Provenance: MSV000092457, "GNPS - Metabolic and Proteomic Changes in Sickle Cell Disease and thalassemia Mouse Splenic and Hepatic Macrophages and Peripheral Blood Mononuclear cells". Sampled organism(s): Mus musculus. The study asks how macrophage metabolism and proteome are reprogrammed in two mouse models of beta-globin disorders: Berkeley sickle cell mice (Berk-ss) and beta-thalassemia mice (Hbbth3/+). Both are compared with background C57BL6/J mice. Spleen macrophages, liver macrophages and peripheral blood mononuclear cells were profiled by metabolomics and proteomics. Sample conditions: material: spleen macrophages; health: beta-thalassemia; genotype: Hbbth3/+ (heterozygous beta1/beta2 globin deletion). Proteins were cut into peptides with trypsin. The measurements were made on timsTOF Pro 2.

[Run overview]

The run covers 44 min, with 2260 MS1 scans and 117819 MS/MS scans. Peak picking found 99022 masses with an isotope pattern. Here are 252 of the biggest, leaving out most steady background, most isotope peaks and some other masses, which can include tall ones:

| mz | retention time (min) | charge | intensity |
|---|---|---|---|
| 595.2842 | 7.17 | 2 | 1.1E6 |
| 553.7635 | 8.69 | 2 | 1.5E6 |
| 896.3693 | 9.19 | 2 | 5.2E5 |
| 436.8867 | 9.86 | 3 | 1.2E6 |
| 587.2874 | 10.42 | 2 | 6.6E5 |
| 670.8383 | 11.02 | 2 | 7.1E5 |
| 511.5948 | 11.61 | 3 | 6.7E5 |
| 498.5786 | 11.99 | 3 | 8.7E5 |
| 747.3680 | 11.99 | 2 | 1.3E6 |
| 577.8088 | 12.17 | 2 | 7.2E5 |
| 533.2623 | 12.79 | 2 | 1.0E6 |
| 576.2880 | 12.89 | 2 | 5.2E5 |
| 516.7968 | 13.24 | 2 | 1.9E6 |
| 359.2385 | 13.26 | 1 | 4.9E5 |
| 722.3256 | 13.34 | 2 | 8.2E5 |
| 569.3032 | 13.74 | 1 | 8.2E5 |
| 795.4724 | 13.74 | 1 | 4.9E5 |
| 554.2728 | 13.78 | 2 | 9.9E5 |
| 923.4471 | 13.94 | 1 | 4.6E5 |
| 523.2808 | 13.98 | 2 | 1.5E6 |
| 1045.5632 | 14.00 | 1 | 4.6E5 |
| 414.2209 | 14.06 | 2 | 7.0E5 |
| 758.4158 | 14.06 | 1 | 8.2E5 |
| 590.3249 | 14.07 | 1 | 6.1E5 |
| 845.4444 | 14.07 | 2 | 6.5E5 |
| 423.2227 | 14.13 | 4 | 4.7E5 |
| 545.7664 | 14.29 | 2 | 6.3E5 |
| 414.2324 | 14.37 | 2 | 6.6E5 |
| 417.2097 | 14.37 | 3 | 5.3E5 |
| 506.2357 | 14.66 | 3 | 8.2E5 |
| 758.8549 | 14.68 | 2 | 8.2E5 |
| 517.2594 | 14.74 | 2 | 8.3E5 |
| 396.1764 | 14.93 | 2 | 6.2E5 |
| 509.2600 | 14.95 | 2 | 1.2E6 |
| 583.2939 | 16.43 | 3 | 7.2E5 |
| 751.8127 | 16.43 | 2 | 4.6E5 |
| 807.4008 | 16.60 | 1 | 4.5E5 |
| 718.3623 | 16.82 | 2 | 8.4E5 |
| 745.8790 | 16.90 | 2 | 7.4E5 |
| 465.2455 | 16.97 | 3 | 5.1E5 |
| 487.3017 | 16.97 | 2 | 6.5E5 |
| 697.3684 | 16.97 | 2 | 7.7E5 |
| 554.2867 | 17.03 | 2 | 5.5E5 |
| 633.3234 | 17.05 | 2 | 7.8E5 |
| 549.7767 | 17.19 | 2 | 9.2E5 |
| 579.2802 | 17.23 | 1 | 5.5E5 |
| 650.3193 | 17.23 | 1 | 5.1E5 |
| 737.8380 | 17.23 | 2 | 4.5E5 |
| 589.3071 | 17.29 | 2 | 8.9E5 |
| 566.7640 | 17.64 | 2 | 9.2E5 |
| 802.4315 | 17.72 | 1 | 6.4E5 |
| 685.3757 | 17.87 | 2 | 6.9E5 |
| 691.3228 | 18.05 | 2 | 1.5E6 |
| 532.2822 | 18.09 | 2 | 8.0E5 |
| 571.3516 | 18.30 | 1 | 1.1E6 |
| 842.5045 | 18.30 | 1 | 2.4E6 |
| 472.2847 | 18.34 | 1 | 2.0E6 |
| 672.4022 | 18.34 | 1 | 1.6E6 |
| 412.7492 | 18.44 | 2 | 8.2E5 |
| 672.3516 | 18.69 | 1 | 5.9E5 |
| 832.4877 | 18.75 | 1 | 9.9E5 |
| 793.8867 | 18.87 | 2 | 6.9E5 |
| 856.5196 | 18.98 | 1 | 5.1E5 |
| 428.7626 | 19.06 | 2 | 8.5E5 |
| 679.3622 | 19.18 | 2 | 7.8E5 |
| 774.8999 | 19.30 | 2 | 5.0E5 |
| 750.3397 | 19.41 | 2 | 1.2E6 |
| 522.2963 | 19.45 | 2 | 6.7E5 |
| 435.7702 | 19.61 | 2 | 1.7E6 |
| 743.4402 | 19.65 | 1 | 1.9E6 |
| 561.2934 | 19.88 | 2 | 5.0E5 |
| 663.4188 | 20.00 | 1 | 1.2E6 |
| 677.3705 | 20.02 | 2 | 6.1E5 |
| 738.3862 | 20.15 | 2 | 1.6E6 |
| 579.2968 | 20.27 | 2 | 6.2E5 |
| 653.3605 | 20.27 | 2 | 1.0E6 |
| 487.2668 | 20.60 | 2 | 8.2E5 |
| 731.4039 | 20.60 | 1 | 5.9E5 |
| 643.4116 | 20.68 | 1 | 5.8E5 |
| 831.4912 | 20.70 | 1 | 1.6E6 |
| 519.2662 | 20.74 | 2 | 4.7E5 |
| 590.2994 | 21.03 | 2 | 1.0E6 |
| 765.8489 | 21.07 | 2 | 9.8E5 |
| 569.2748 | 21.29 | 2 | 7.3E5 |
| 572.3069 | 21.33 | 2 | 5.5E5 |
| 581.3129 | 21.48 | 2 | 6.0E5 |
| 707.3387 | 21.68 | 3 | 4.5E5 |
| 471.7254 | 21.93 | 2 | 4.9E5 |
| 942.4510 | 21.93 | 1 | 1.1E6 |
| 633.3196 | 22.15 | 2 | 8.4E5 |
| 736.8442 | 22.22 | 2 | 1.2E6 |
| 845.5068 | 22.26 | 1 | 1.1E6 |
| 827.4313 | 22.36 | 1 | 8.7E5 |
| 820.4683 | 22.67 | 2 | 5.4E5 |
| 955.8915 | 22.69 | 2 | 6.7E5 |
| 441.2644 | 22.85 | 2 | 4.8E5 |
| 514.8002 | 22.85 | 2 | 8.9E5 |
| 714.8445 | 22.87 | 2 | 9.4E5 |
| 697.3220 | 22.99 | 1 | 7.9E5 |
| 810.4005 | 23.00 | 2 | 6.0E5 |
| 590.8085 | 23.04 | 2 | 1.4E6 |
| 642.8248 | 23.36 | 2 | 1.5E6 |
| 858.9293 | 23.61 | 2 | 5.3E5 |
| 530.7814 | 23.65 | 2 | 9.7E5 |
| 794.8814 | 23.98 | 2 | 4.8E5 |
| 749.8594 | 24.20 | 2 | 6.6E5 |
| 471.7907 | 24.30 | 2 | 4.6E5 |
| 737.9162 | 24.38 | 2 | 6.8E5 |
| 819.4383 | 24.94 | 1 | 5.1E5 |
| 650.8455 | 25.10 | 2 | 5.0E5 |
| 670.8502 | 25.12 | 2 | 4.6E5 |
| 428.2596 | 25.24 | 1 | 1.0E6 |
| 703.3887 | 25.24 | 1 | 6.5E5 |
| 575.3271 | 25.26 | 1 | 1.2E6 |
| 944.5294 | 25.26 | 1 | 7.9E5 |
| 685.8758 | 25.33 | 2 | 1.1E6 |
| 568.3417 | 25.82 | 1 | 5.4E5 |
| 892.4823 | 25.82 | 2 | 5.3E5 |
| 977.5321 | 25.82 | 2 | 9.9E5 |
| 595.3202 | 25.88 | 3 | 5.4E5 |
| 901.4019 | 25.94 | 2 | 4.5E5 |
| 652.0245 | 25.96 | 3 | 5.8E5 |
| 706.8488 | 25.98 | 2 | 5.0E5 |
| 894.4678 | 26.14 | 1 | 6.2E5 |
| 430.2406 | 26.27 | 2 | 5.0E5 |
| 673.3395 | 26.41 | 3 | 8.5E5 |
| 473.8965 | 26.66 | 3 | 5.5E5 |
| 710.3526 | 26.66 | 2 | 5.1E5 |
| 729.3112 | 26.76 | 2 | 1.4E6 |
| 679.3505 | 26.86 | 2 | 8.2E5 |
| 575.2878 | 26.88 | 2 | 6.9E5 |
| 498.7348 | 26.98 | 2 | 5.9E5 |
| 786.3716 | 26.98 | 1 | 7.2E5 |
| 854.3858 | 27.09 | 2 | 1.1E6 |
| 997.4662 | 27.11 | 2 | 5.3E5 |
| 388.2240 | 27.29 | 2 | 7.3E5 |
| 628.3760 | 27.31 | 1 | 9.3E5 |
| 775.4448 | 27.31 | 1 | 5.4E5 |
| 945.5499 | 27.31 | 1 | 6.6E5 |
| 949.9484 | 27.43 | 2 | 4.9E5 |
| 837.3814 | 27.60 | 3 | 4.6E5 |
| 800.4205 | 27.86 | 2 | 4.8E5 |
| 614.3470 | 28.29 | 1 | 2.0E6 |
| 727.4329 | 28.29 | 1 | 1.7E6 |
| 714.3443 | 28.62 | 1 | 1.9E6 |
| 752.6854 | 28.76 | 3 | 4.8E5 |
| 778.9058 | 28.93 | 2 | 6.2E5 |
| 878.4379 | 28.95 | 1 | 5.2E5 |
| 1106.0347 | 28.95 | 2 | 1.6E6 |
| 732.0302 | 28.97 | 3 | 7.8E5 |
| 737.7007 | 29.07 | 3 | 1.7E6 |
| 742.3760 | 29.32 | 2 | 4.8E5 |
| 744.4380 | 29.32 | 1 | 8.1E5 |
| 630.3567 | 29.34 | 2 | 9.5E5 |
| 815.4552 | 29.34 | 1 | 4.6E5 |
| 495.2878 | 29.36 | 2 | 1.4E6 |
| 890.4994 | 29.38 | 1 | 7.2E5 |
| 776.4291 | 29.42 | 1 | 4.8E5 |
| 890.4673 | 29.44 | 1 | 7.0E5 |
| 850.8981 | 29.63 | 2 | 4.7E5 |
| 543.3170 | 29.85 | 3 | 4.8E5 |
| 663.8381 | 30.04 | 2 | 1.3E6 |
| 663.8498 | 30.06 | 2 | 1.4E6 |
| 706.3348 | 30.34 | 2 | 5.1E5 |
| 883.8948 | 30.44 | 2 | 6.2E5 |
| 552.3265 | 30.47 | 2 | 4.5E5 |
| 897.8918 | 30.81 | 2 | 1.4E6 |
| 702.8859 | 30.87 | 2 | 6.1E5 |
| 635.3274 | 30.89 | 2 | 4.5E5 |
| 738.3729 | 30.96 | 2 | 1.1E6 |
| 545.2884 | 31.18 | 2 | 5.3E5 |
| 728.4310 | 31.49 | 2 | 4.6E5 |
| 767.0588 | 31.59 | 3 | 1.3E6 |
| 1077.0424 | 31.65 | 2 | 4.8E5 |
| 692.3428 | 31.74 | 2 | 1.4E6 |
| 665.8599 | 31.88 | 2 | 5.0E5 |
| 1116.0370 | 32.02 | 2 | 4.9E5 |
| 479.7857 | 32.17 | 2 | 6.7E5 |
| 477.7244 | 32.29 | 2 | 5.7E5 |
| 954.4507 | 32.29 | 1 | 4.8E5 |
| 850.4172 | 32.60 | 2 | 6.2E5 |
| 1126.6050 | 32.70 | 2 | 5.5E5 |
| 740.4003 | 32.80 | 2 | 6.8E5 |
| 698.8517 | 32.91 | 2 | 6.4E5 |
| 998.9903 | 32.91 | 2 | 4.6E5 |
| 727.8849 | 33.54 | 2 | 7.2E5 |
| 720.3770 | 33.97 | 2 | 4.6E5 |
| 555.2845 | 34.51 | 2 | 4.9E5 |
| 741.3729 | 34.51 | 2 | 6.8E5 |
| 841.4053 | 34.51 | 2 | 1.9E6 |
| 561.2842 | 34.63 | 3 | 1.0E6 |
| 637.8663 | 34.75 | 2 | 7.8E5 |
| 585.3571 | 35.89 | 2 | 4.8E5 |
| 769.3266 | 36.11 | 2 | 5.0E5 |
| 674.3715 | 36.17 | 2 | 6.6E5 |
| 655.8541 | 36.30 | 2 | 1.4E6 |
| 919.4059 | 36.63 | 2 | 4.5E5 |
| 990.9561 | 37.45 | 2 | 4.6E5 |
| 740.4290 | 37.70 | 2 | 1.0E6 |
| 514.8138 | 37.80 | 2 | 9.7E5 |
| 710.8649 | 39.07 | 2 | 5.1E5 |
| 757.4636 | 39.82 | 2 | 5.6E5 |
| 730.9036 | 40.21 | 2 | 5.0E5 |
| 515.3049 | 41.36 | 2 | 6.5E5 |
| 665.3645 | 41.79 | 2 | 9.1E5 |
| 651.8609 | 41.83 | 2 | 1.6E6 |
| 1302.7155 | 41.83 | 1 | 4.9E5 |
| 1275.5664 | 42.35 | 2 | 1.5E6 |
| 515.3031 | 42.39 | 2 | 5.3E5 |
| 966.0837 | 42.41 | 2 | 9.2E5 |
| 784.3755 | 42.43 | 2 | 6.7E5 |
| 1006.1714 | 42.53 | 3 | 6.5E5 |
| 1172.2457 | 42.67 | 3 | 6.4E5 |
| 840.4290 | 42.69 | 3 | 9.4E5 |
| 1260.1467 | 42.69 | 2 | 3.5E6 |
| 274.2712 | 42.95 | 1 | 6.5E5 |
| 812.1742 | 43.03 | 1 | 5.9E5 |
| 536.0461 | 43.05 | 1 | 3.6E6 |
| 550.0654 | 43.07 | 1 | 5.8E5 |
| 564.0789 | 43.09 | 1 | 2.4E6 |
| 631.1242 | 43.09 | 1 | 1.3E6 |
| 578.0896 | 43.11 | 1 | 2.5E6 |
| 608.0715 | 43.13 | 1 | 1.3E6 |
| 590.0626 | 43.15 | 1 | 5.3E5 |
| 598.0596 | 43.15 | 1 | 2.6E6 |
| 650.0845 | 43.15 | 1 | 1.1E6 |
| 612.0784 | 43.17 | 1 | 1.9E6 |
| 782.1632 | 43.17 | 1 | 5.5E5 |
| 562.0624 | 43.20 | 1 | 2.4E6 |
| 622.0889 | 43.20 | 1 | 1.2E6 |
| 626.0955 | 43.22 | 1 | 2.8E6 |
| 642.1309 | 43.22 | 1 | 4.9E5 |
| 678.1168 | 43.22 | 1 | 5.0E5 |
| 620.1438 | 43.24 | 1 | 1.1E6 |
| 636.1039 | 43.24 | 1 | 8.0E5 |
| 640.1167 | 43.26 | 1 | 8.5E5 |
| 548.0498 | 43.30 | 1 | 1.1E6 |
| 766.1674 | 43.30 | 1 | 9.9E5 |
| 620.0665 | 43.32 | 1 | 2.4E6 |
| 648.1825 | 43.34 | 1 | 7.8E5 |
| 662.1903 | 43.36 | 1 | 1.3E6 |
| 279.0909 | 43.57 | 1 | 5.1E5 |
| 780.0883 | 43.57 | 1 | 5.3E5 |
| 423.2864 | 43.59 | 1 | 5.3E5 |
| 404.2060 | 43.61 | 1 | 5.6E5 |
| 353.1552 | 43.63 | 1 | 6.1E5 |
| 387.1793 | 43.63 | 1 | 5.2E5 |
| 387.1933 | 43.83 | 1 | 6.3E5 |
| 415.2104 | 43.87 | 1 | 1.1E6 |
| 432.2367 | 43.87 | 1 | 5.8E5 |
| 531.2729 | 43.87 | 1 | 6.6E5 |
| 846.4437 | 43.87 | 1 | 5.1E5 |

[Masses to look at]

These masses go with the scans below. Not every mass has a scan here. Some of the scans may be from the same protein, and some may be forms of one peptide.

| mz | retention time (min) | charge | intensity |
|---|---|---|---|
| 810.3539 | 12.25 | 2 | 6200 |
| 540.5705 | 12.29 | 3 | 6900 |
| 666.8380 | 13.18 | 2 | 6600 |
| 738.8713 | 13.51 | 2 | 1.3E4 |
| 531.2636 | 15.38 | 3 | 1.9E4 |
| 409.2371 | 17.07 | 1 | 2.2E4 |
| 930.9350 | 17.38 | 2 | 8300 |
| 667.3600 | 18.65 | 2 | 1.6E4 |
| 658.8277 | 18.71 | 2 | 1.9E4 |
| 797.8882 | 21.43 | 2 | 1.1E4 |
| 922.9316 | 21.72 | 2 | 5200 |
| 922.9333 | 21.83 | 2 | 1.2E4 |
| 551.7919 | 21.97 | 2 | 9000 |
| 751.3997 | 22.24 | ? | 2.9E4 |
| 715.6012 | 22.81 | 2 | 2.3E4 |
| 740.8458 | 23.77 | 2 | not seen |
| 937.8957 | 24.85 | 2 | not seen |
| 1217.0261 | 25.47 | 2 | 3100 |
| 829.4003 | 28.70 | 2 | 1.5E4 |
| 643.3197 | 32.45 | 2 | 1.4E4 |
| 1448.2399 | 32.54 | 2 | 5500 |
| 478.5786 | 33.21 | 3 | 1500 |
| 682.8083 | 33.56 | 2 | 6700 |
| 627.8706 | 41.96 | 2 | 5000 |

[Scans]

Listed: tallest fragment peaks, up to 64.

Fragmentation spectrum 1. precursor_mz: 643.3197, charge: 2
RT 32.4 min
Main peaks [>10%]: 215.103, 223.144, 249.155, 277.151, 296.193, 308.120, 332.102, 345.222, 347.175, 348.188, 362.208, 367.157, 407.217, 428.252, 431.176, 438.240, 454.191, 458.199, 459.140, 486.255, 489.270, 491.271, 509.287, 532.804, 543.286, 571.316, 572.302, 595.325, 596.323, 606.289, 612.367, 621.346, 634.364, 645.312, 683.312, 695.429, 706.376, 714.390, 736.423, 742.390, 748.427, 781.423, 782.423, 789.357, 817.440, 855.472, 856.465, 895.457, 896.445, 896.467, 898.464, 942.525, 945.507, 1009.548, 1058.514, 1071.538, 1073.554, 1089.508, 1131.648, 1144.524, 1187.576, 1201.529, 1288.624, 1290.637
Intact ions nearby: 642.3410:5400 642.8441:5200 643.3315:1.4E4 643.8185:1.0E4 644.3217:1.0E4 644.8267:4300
Sequences that fit:
1. VDESLFSYGLR, 90%
From: Src-like-adapter (Sla, Q60898)
Marked peaks: 215.10 -> b2; 345.22 -> y3; 431.18 -> b4; 595.33 -> y5; 742.39 -> y6; 855.47 -> y7; 1071.54 -> y9

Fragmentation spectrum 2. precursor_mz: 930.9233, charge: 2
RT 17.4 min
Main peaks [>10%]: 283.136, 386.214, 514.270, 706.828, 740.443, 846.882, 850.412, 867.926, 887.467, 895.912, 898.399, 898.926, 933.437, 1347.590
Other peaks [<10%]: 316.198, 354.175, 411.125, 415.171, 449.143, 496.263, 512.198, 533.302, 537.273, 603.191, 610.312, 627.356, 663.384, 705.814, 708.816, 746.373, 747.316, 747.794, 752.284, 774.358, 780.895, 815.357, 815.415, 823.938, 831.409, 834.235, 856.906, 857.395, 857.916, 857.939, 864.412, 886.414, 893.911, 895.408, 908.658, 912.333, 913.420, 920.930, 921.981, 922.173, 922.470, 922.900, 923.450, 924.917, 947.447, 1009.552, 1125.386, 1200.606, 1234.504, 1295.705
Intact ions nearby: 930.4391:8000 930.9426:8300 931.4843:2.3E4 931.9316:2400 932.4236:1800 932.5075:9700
Sequences that fit:
1. APGGAC[Carbamidomethyl]M[Oxidation]QNAM[Oxidation]LLQPNR, 99%
From: ADP-ribosylhydrolase ARH1 (Adprh, P54923)
Marked peaks: 283.14 -> b4; 354.18 -> b5; 386.21 -> y3; 496.26 -> y4-H2O; 514.27 -> y4; 627.36 -> y5; 740.44 -> y6; 846.88 -> y15 2+; 887.47 -> y7; 895.41 -> y16 2+; 895.91 -> y16 2+ isotope; 898.93 -> precursor-CH4SO 2+; 1200.61 -> y10; 1234.50 -> b12; 1347.59 -> b13

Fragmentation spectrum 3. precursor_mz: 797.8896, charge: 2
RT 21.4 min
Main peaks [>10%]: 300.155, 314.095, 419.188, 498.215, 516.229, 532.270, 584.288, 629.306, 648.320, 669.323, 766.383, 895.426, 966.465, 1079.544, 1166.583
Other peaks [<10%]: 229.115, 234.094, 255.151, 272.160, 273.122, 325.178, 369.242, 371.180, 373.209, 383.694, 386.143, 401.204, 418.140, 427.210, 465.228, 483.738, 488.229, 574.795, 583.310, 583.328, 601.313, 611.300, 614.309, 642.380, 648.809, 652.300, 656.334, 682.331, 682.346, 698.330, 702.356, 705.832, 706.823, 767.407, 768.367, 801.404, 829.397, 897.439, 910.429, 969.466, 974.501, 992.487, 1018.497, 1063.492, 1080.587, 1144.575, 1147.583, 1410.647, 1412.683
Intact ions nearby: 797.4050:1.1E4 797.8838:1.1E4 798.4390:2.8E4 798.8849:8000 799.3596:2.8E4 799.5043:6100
Sequences that fit:
1. ALDESLAEPHLEDR, 99%
From: Protein PML (Pml, Q60953)
Marked peaks: 272.16 -> a3; 273.12 -> y2-NH3; 300.16 -> b3; 401.20 -> ESLA internal; 419.19 -> y3; 483.74 -> y8 2+; 498.22 -> b5-H2O; 516.23 -> b5; 532.27 -> y4; 574.80 -> y10-H2O 2+; 611.30 -> b6-H2O; 629.31 -> b6; 648.32 -> y11 2+; 652.30 -> y5-NH3; 669.32 -> y5; 682.35 -> b7-H2O; 705.83 -> y12 2+; 766.38 -> y6; 829.40 -> b8; 895.43 -> y7; 966.47 -> y8; 1063.49 -> b10; 1079.54 -> y9; 1166.58 -> y10; 1410.65 -> y12

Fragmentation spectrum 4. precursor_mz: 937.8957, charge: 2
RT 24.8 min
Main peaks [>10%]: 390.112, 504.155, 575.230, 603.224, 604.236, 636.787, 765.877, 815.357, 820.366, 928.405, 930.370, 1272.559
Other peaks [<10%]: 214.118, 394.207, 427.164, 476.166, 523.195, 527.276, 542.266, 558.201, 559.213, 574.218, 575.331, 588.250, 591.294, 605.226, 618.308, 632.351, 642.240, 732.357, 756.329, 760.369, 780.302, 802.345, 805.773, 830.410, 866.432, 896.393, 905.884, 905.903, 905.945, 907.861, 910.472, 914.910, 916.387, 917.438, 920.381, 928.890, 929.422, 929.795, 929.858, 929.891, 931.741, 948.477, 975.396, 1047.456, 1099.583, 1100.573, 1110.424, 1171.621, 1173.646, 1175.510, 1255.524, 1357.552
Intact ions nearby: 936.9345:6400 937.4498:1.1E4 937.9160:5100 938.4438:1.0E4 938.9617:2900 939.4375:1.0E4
Sequences that fit:
1. C[Pyro-carbamidomethyl]VM[Oxidation]NVPSLC[Carbamidomethyl]GTDHTER, 40%
From: Protein kinase C beta type (Prkcb, P68404), if the peptide is right
Marked peaks: 214.12 -> NV internal; 390.11 -> b3; 504.16 -> b4; 542.27 -> y4; 575.23 -> a5; 588.25 -> y10 2+; 603.22 -> b5; 636.79 -> y11 2+; 815.36 -> y7; 928.89 -> precursor-H2O 2+; 975.40 -> y8; 1175.51 -> y10; 1255.52 -> y11-NH3; 1272.56 -> y11

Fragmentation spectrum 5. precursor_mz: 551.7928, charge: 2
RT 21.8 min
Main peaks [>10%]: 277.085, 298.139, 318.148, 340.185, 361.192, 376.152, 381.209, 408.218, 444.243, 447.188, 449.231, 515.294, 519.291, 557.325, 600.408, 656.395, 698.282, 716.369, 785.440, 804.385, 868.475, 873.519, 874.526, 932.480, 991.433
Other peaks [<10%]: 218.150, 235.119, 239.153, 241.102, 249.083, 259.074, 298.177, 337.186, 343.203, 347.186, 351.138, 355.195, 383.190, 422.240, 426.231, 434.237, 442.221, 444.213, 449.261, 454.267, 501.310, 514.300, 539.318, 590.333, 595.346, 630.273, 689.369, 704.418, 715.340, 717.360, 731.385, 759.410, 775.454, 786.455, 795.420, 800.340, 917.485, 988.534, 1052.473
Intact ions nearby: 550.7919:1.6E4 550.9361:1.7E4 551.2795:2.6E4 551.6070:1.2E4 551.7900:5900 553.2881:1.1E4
Sequences that fit:
1. GLM[Oxidation]EVLPEAK, 99%
From: ADP-ribosylhydrolase ARH1 (Adprh, P54923)
Marked peaks: 218.15 -> y2; 298.14 -> PEA internal; 318.15 -> b3; 340.19 -> LPE internal; 347.19 -> y3; 376.15 -> M[Oxidation]EV internal; 383.19 -> b4-CH4SO; 426.23 -> y4-H2O; 444.24 -> y4; 447.19 -> b4; 539.32 -> y5-H2O; 557.33 -> y5; 595.35 -> b6-CH4SO; 656.40 -> y6; 785.44 -> y7; 868.48 -> y8-CH4SO; 932.48 -> y8

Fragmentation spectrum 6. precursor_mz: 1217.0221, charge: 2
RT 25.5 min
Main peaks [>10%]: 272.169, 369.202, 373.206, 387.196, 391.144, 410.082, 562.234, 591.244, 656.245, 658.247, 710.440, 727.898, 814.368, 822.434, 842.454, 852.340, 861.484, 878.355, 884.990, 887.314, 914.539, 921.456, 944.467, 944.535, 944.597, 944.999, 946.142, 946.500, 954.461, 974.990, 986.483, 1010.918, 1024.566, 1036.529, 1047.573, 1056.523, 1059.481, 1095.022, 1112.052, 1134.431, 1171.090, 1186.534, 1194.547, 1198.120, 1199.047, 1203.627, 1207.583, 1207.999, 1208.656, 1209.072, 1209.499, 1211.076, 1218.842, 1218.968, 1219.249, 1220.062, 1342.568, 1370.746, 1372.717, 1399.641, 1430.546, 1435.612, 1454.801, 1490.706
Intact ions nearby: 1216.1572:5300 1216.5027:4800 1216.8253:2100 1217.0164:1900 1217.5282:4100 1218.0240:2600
Sequences that fit:
1. C[Pyro-carbamidomethyl]HEFVTFSC[Carbamidomethyl]PGADKGPASDDPR, 35%
From: Protein kinase C beta type (Prkcb, P68404), if the peptide is right
Marked peaks: 272.17 -> y2; 387.20 -> y3; 656.25 -> b5; 814.37 -> y8; 878.36 -> b16-H2O 2+; 1208.00 -> precursor-H2O 2+

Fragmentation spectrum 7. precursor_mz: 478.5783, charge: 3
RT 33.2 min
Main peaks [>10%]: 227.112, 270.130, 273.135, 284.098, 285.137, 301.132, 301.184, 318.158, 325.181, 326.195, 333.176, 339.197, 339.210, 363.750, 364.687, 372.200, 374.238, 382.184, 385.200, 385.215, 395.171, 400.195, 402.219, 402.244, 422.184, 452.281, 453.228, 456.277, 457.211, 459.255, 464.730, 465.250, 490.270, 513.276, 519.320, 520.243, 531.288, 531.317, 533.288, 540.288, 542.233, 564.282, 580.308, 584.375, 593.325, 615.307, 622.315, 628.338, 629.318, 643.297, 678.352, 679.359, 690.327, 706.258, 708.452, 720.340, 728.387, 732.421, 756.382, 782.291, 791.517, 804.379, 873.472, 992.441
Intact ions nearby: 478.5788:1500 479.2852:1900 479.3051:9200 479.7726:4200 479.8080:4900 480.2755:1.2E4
Sequences that fit:
1. VYHGWLFEGLGR, 99%
From: Src-like-adapter (Sla, Q60898)
Marked peaks: 372.20 -> a3; 382.18 -> b3-H2O; 385.22 -> y4-NH3; 400.20 -> b3; 402.24 -> y4; 457.21 -> b4; 513.28 -> y5-H2O; 531.29 -> y5; 643.30 -> b5; 678.35 -> y6; 728.39 -> a6; 756.38 -> b6

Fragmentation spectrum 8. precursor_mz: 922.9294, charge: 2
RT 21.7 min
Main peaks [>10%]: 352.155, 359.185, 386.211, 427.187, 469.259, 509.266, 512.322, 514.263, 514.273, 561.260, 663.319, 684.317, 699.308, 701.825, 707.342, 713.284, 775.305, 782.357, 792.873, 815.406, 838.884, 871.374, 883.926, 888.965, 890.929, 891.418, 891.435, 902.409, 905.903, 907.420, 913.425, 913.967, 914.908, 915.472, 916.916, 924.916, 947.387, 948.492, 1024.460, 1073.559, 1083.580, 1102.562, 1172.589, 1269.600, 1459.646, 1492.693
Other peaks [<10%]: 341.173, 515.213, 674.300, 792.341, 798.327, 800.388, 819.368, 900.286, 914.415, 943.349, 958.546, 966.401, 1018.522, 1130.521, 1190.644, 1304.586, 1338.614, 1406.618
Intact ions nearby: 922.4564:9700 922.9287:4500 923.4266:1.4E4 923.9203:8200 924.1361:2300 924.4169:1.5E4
Sequences that fit:
1. APGGAC[Carbamidomethyl]M[Oxidation]QNAMLLQPNR, 45%
2. APGGAC[Carbamidomethyl]MQNAM[Oxidation]LLQPNR, 15%
Too few site-determining ions to place the modification firmly.
From: ADP-ribosylhydrolase ARH1 (Adprh, P54923), if the peptide is right
Marked peaks, taking the likeliest candidate: 386.21 -> y3; 514.27 -> y4; 838.88 -> y15 2+; 890.93 -> precursor-CH4SO 2+; 891.44 -> precursor-CH4SO 2+ isotope; 914.42 -> precursor-NH3 2+; 1459.65 -> b14

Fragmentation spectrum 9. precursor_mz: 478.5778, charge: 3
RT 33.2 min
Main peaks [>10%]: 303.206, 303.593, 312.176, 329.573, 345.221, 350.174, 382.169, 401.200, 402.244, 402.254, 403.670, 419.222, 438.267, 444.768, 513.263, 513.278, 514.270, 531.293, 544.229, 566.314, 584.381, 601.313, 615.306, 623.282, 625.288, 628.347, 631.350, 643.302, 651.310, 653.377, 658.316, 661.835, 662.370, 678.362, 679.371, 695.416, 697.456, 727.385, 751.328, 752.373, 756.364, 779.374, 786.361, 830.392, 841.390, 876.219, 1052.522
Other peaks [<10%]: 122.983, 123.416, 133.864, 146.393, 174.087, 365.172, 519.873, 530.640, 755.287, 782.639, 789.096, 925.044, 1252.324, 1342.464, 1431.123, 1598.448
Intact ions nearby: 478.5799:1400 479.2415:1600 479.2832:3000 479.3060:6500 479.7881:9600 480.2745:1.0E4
The same precursor as scan 7 and at about the same time. Shared peaks include scan 7's b5, y4, y5 and y6.
Sequences that fit:
1. VYHGWLFEGLGR, 90%
From: Src-like-adapter (Sla, Q60898)
Marked peaks: 345.22 -> y3; 402.24 -> y4; 513.28 -> y5-H2O; 514.27 -> y5-NH3; 531.29 -> y5; 544.23 -> YHGW internal; 615.31 -> a5; 625.29 -> b5-H2O; 643.30 -> b5; 678.36 -> y6

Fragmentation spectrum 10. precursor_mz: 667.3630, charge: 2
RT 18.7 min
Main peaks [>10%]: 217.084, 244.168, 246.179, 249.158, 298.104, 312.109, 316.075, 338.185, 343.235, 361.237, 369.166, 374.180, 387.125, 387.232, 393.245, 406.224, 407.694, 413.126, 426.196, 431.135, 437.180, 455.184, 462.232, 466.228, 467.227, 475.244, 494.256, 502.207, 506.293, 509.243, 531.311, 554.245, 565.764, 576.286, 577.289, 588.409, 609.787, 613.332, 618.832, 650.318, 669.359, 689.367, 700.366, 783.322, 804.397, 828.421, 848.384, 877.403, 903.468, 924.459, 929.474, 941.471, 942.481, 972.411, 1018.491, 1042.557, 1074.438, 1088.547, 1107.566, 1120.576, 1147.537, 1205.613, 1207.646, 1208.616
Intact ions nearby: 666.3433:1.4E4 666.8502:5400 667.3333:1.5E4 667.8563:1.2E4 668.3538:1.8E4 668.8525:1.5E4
Sequences that fit:
1. KYITQSGYFVK, 99%
From: ADP-ribosylhydrolase ARH1 (Adprh, P54923)
Marked peaks: 246.18 -> y2; 387.23 -> b3-H2O; 393.25 -> y3; 462.23 -> b8-H2O 2+; 467.23 -> GYFV internal; 506.29 -> b4; 613.33 -> y5; 700.37 -> y6; 828.42 -> y7; 924.46 -> b8-NH3; 929.47 -> y8; 941.47 -> b8; 942.48 -> b8 isotope; 1042.56 -> y9; 1088.55 -> b9; 1205.61 -> y10
Likely also present: DAEDVDLTHYR (2+, m/z 667.30): 576.29 -> y4; 689.37 -> y5; 804.40 -> y6; 903.47 -> y7; 1018.49 -> y8; 1147.54 -> y9

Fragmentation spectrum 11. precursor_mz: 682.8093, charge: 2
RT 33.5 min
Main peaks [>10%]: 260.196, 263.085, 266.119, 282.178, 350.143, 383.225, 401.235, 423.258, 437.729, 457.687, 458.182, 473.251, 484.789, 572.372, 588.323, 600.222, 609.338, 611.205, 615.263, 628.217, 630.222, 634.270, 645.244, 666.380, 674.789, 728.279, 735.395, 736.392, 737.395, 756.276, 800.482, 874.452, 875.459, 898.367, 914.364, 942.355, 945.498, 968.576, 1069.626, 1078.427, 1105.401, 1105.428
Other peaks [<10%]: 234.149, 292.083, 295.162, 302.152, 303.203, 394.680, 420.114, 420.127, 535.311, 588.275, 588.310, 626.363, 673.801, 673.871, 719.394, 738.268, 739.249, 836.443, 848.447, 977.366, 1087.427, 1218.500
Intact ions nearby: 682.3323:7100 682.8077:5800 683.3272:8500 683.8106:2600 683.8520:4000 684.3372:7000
Sequences that fit:
1. C[Pyro-carbamidomethyl]FEAHQWYLK, 70%
From: Protein PML (Pml, Q60953), if the peptide is right
Marked peaks: 260.20 -> y2; 263.09 -> a2; 420.13 -> b3; 423.26 -> y3; 437.73 -> y6 2+; 473.25 -> y7 2+; 600.22 -> a5; 609.34 -> y4; 615.26 -> HQWY internal; 628.22 -> b5; 673.80 -> precursor-H2O 2+; 728.28 -> a6; 737.40 -> y5; 738.27 -> b6-H2O; 739.25 -> b6-NH3; 756.28 -> b6; 874.45 -> y6; 875.46 -> y6 isotope; 914.36 -> a7; 942.36 -> b7; 945.50 -> y7; 1105.43 -> b8; 1218.50 -> b9

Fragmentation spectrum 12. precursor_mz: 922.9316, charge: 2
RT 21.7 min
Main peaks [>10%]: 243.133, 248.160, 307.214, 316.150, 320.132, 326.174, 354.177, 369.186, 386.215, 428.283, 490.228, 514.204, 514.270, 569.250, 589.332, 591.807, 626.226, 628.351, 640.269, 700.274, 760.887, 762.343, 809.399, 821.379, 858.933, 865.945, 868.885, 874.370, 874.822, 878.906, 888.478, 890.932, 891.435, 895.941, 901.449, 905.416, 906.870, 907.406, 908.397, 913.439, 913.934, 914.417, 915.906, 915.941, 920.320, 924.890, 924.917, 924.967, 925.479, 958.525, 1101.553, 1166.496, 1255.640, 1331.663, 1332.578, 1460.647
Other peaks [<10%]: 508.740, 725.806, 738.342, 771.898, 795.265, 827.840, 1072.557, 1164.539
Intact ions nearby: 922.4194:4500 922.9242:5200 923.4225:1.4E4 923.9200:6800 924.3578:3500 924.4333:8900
Relative to scan 2, this peptide measures about 15.98 Da lighter. Recurring here: scan 2's b5, y3 and y4.
Sequences that fit:
1. APGGAC[Carbamidomethyl]MQNAM[Oxidation]LLQPNR, 90%
From: ADP-ribosylhydrolase ARH1 (Adprh, P54923)
Marked peaks: 354.18 -> b5; 369.19 -> y3-NH3; 386.22 -> y3; 514.20 -> b6; 514.27 -> y4; 878.91 -> y16-NH3 2+; 890.93 -> precursor-CH4SO 2+; 891.44 -> precursor-CH4SO 2+ isotope; 913.93 -> precursor-H2O 2+; 914.42 -> precursor-NH3 2+; 958.53 -> y8; 1072.56 -> y9; 1331.66 -> y11

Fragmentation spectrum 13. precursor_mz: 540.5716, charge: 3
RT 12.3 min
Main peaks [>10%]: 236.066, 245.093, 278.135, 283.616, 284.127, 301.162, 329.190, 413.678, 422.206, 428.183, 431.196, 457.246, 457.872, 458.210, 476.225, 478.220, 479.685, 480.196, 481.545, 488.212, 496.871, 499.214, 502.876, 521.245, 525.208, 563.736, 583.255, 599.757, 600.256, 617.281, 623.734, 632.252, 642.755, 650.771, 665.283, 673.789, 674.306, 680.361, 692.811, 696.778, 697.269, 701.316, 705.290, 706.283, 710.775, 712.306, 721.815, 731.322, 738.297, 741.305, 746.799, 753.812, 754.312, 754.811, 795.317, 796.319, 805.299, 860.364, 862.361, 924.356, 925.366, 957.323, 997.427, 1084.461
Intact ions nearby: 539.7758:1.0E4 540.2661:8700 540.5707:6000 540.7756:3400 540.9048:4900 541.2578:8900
Sequences that fit:
1. IPFNSHEGGC[Carbamidomethyl]GAAM[Oxidation]R, 90%
From: ADP-ribosylhydrolase ARH1 (Adprh, P54923)
Marked peaks: 329.19 -> y3-CH4SO; 457.25 -> y5-CH4SO; 502.88 -> y14 3+; 521.25 -> y5; 617.28 -> y6-CH4SO; 696.78 -> y13-NH3 2+; 705.29 -> y13 2+; 731.32 -> y8-CH4SO; 738.30 -> y7; 753.81 -> y14 2+; 754.31 -> y14 2+ isotope; 754.81 -> y14 2+ 2nd isotope; 795.32 -> y8; 860.36 -> y9-CH4SO; 924.36 -> y9

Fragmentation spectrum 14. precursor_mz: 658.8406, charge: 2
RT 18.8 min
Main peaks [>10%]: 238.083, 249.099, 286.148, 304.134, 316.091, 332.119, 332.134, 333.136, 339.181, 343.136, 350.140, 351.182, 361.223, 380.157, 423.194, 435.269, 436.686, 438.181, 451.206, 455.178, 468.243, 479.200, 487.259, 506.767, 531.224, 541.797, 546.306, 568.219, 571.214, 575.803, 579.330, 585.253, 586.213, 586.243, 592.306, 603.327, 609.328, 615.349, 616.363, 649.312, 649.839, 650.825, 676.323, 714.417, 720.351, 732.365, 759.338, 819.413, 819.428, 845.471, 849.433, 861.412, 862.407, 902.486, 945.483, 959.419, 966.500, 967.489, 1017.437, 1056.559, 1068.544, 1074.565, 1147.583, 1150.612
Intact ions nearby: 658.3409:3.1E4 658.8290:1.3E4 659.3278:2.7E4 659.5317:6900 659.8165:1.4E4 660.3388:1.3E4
Sequences that fit:
1. QASQGMVGQLAAR, 90%
From: RuvB-like 2 (Ruvbl2, Q9WTM5)
Marked peaks: 455.18 -> b5-NH3; 585.25 -> b6-H2O; 586.21 -> b6-NH3; 615.35 -> y6; 649.84 -> precursor-H2O 2+; 714.42 -> y7; 759.34 -> b8; 845.47 -> y8; 902.49 -> y9

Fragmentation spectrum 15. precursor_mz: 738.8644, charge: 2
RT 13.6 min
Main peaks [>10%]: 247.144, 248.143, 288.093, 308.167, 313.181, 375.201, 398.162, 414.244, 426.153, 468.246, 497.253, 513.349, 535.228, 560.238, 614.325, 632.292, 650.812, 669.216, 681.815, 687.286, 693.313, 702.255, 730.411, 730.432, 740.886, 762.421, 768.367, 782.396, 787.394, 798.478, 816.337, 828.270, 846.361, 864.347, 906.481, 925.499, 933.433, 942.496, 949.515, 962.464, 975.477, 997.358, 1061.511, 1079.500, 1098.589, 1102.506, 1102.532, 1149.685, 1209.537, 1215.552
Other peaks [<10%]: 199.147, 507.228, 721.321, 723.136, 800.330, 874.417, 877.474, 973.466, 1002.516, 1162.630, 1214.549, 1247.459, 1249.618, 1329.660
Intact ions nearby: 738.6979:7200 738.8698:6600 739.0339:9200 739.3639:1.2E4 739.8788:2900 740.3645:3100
Sequences that fit:
1. FVQC[Carbamidomethyl]PDGELQKR, 99%
From: RuvB-like 2 (Ruvbl2, Q9WTM5)
Marked peaks: 247.14 -> b2; 375.20 -> b3; 414.24 -> y3-NH3; 535.23 -> b4; 632.29 -> b5; 730.41 -> y6; 942.50 -> y8; 1102.53 -> y9; 1329.66 -> y11

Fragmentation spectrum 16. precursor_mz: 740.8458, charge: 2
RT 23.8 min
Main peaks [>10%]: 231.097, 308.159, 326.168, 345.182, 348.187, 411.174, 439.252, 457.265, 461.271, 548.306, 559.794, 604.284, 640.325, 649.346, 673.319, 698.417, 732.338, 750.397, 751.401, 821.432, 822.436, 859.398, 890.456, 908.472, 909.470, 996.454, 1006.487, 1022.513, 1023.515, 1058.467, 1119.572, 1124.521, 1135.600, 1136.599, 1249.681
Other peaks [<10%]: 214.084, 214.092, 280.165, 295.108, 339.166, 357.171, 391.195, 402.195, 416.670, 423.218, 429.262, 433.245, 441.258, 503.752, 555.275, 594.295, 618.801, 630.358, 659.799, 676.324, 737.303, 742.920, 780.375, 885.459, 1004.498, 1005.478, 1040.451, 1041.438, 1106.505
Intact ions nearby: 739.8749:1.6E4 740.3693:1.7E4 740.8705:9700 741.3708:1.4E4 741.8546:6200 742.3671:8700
Sequences that fit:
1. ENLQHWSYFEK, 99%
From: ADP-ribosylhydrolase ARH1 (Adprh, P54923)
Marked peaks: 339.17 -> b3-H2O; 423.22 -> y3; 604.28 -> b5-H2O; 673.32 -> y5; 676.32 -> y10 2+; 732.34 -> precursor-NH3 2+; 859.40 -> y6; 996.45 -> y7; 1040.45 -> b8-H2O; 1041.44 -> b8-NH3; 1058.47 -> b8; 1106.51 -> y8-H2O; 1124.52 -> y8
Likely also present: ETLLNSATTSLNSK (2+, m/z 739.89): 231.10 -> b2; 348.19 -> y3; 457.27 -> b4; 461.27 -> y4; 548.31 -> y5; 649.35 -> y6; 750.40 -> y7; 821.43 -> y8; 908.47 -> y9; 1022.51 -> y10; 1135.60 -> y11

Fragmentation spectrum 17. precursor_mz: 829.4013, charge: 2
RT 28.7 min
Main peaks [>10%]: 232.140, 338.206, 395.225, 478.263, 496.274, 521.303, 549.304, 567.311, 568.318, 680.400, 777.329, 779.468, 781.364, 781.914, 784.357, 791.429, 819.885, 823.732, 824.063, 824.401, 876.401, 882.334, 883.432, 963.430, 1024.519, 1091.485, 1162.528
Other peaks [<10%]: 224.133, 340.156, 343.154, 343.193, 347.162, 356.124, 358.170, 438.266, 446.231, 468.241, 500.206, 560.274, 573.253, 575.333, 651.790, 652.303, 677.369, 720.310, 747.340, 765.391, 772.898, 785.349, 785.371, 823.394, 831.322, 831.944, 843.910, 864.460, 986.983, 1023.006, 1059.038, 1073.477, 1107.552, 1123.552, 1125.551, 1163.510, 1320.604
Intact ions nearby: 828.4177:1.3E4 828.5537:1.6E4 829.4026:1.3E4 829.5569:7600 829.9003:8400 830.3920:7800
Sequences that fit:
1. [Glu->pyro-Glu]-EILGTAQSVGC[Carbamidomethyl]NVDGR, 75%
From: Large ribosomal subunit protein uL11 (Rpl12, P35979), if the peptide is right
Marked peaks: 232.14 -> y2; 338.21 -> b3; 347.16 -> y3; 358.17 -> GTAQ internal; 395.23 -> b4; 446.23 -> y4; 478.26 -> b5-H2O; 496.27 -> b5; 549.30 -> b6-H2O; 560.27 -> y5; 567.31 -> b6; 573.25 -> y11-NH3 2+; 651.79 -> y13-H2O 2+; 677.37 -> b7-H2O; 720.31 -> y6; 765.39 -> b8-NH3; 777.33 -> y7; 864.46 -> b9-NH3; 876.40 -> y8; 963.43 -> y9; 1073.48 -> y10-H2O; 1091.49 -> y10; 1162.53 -> y11; 1320.60 -> y13

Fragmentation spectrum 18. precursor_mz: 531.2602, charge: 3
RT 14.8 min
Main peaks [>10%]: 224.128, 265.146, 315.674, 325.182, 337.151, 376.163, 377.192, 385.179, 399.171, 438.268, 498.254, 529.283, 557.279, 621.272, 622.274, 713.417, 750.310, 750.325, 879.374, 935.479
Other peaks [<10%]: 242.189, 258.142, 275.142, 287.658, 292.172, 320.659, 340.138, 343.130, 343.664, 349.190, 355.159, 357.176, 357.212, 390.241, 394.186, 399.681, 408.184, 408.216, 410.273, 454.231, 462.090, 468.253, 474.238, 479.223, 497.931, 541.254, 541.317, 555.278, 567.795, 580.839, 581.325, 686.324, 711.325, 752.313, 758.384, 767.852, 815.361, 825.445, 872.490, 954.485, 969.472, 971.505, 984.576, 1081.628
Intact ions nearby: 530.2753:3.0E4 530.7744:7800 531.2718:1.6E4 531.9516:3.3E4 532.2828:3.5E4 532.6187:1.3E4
Sequences that fit:
1. RYGPM[Oxidation]EEPQVIEK, 90%
From: Phospholipid hydroperoxide glutathione peroxidase GPX4 (Gpx4, O70325)
Marked peaks: 258.14 -> y2-H2O; 292.17 -> a2; 337.15 -> EPQ-H2O internal; 355.16 -> EPQ internal; 357.21 -> y6 2+; 377.19 -> b3; 438.27 -> PQVI internal; 454.23 -> EPQV internal; 474.24 -> b4; 557.28 -> b5-CH4SO; 621.27 -> b5; 686.32 -> b6-CH4SO; 713.42 -> y6; 750.33 -> b6; 815.36 -> b7-CH4SO; 825.45 -> y7-NH3; 879.37 -> b7; 954.49 -> y8-NH3; 971.51 -> y8

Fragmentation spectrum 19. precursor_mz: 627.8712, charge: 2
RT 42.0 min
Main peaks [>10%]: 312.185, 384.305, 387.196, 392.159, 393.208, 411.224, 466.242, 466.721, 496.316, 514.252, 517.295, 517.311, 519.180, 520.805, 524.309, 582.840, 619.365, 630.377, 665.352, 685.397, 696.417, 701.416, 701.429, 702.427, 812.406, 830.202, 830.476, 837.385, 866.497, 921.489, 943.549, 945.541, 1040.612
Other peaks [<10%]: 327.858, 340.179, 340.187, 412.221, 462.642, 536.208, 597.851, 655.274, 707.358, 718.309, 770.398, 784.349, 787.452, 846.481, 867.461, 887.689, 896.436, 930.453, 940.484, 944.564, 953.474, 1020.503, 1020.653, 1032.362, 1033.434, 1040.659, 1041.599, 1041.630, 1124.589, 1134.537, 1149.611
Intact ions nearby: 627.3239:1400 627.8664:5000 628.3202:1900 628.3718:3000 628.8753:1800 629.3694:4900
Sequences that fit:
1. LTPLEALLQTR, 99%
From: Dual E2 ubiquitin-conjugating enzyme/E3 ubiquitin-protein ligase BIRC6 (Birc6, O88738)
Marked peaks: 340.19 -> PLE internal; 387.20 -> y3-NH3; 411.22 -> PLEA internal; 517.31 -> y4; 520.81 -> y9 2+; 524.31 -> PLEAL internal; 619.37 -> precursor-NH3 2+; 701.43 -> y6; 830.48 -> y7; 943.55 -> y8; 1040.61 -> y9

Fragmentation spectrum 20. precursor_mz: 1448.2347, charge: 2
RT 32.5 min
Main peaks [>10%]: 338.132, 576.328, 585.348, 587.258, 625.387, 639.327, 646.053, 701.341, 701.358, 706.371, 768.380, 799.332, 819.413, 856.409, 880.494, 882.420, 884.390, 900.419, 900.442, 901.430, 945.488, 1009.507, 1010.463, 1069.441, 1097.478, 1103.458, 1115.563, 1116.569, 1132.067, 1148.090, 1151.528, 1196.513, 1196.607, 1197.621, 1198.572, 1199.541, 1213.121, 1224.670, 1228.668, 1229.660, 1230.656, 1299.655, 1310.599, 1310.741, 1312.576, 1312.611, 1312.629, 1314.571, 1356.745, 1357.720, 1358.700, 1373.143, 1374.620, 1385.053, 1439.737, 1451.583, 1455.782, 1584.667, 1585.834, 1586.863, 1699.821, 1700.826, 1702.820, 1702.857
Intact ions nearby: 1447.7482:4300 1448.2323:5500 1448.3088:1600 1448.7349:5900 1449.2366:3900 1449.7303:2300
Sequences that fit: not identified

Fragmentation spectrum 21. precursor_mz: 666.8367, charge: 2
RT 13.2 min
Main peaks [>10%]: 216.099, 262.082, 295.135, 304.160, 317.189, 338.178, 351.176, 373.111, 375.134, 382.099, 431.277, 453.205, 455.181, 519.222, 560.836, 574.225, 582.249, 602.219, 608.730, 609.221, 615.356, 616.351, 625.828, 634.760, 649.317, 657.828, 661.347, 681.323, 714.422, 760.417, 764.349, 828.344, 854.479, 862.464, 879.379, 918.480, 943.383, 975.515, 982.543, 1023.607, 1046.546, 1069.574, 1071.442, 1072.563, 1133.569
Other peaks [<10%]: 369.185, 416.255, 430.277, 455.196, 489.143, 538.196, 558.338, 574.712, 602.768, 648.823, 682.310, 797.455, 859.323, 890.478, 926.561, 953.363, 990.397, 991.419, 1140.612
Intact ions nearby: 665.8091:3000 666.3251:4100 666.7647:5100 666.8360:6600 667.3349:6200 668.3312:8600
Compared with scan 14, this peptide measures about 15.99 Da heavier. The peaks in common include scan 14's y6 and y7. Moved by the same mass: scan 14's y9 to 918.48.
Sequences that fit:
1. QASQGM[Oxidation]VGQLAAR, 99%
From: RuvB-like 2 (Ruvbl2, Q9WTM5)
Marked peaks: 317.19 -> y3; 430.28 -> y4; 455.20 -> b5-NH3; 558.34 -> y5; 602.22 -> b6-NH3; 615.36 -> y6; 657.83 -> precursor-H2O 2+; 714.42 -> y7; 797.46 -> y8-CH4SO; 854.48 -> y9-CH4SO; 918.48 -> y9; 982.54 -> y10-CH4SO; 1046.55 -> y10; 1069.57 -> y11-CH4SO; 1133.57 -> y11; 1140.61 -> y12-CH4SO
Likely also present: NM[Oxidation]QDM[Oxidation]VEDYR (2+, m/z 666.76): 453.21 -> y3; 582.25 -> y4; 681.32 -> y5; 943.38 -> y7; 1071.44 -> y8

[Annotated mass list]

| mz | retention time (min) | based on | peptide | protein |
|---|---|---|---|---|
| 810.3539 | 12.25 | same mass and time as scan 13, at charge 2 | IPFNSHEGGC[Carbamidomethyl]GAAM[Oxidation]R | Adprh |
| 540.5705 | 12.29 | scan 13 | IPFNSHEGGC[Carbamidomethyl]GAAM[Oxidation]R | Adprh |
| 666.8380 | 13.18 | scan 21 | QASQGM[Oxidation]VGQLAAR | Ruvbl2 |
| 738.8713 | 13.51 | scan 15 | FVQC[Carbamidomethyl]PDGELQKR | Ruvbl2 |
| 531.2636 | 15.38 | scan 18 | RYGPM[Oxidation]EEPQVIEK | Gpx4 |
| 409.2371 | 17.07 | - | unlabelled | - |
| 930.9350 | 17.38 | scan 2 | APGGAC[Carbamidomethyl]M[Oxidation]QNAM[Oxidation]LLQPNR | Adprh |
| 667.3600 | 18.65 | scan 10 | KYITQSGYFVK | Adprh |
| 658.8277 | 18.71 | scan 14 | QASQGMVGQLAAR | Ruvbl2 |
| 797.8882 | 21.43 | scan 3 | ALDESLAEPHLEDR | Pml |
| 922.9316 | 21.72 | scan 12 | APGGAC[Carbamidomethyl]MQNAM[Oxidation]LLQPNR | Adprh |
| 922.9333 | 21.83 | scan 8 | APGGAC[Carbamidomethyl]M[Oxidation]QNAMLLQPNR (only a guess) | Adprh, if the peptide is right |
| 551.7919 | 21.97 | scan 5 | GLM[Oxidation]EVLPEAK | Adprh |
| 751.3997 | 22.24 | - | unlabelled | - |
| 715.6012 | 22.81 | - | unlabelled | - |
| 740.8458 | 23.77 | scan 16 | ENLQHWSYFEK | Adprh |
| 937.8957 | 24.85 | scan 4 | C[Pyro-carbamidomethyl]VM[Oxidation]NVPSLC[Carbamidomethyl]GTDHTER (only a guess) | Prkcb, if the peptide is right |
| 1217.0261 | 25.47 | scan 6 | C[Pyro-carbamidomethyl]HEFVTFSC[Carbamidomethyl]PGADKGPASDDPR (only a guess) | Prkcb, if the peptide is right |
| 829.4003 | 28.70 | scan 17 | [Glu->pyro-Glu]-EILGTAQSVGC[Carbamidomethyl]NVDGR (uncertain) | Rpl12, if the peptide is right |
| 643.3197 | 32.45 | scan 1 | VDESLFSYGLR | Sla |
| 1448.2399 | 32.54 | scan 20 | unlabelled | - |
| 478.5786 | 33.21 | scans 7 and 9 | VYHGWLFEGLGR | Sla |
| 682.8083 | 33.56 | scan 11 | C[Pyro-carbamidomethyl]FEAHQWYLK (uncertain) | Pml, if the peptide is right |
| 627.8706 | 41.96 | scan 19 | LTPLEALLQTR | Birc6 |

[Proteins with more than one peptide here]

- Scans 1, 7 and 9: 2 peptides of Src-like-adapter (Sla, Q60898). These scans cover residues 80-91 and 225-235 of its 281 residues.
- Scans 2, 5, 10, 12, 13 and 16: 5 peptides of ADP-ribosylhydrolase ARH1 (Adprh, P54923). These scans cover residues 103-119, 125-139 and 199-230 of its 362 residues. Scan 8 may belong here too.
- Scans 14, 15 and 21: 2 peptides of RuvB-like 2 (Ruvbl2, Q9WTM5). These scans cover residues 41-53 and 224-235 of its 463 residues.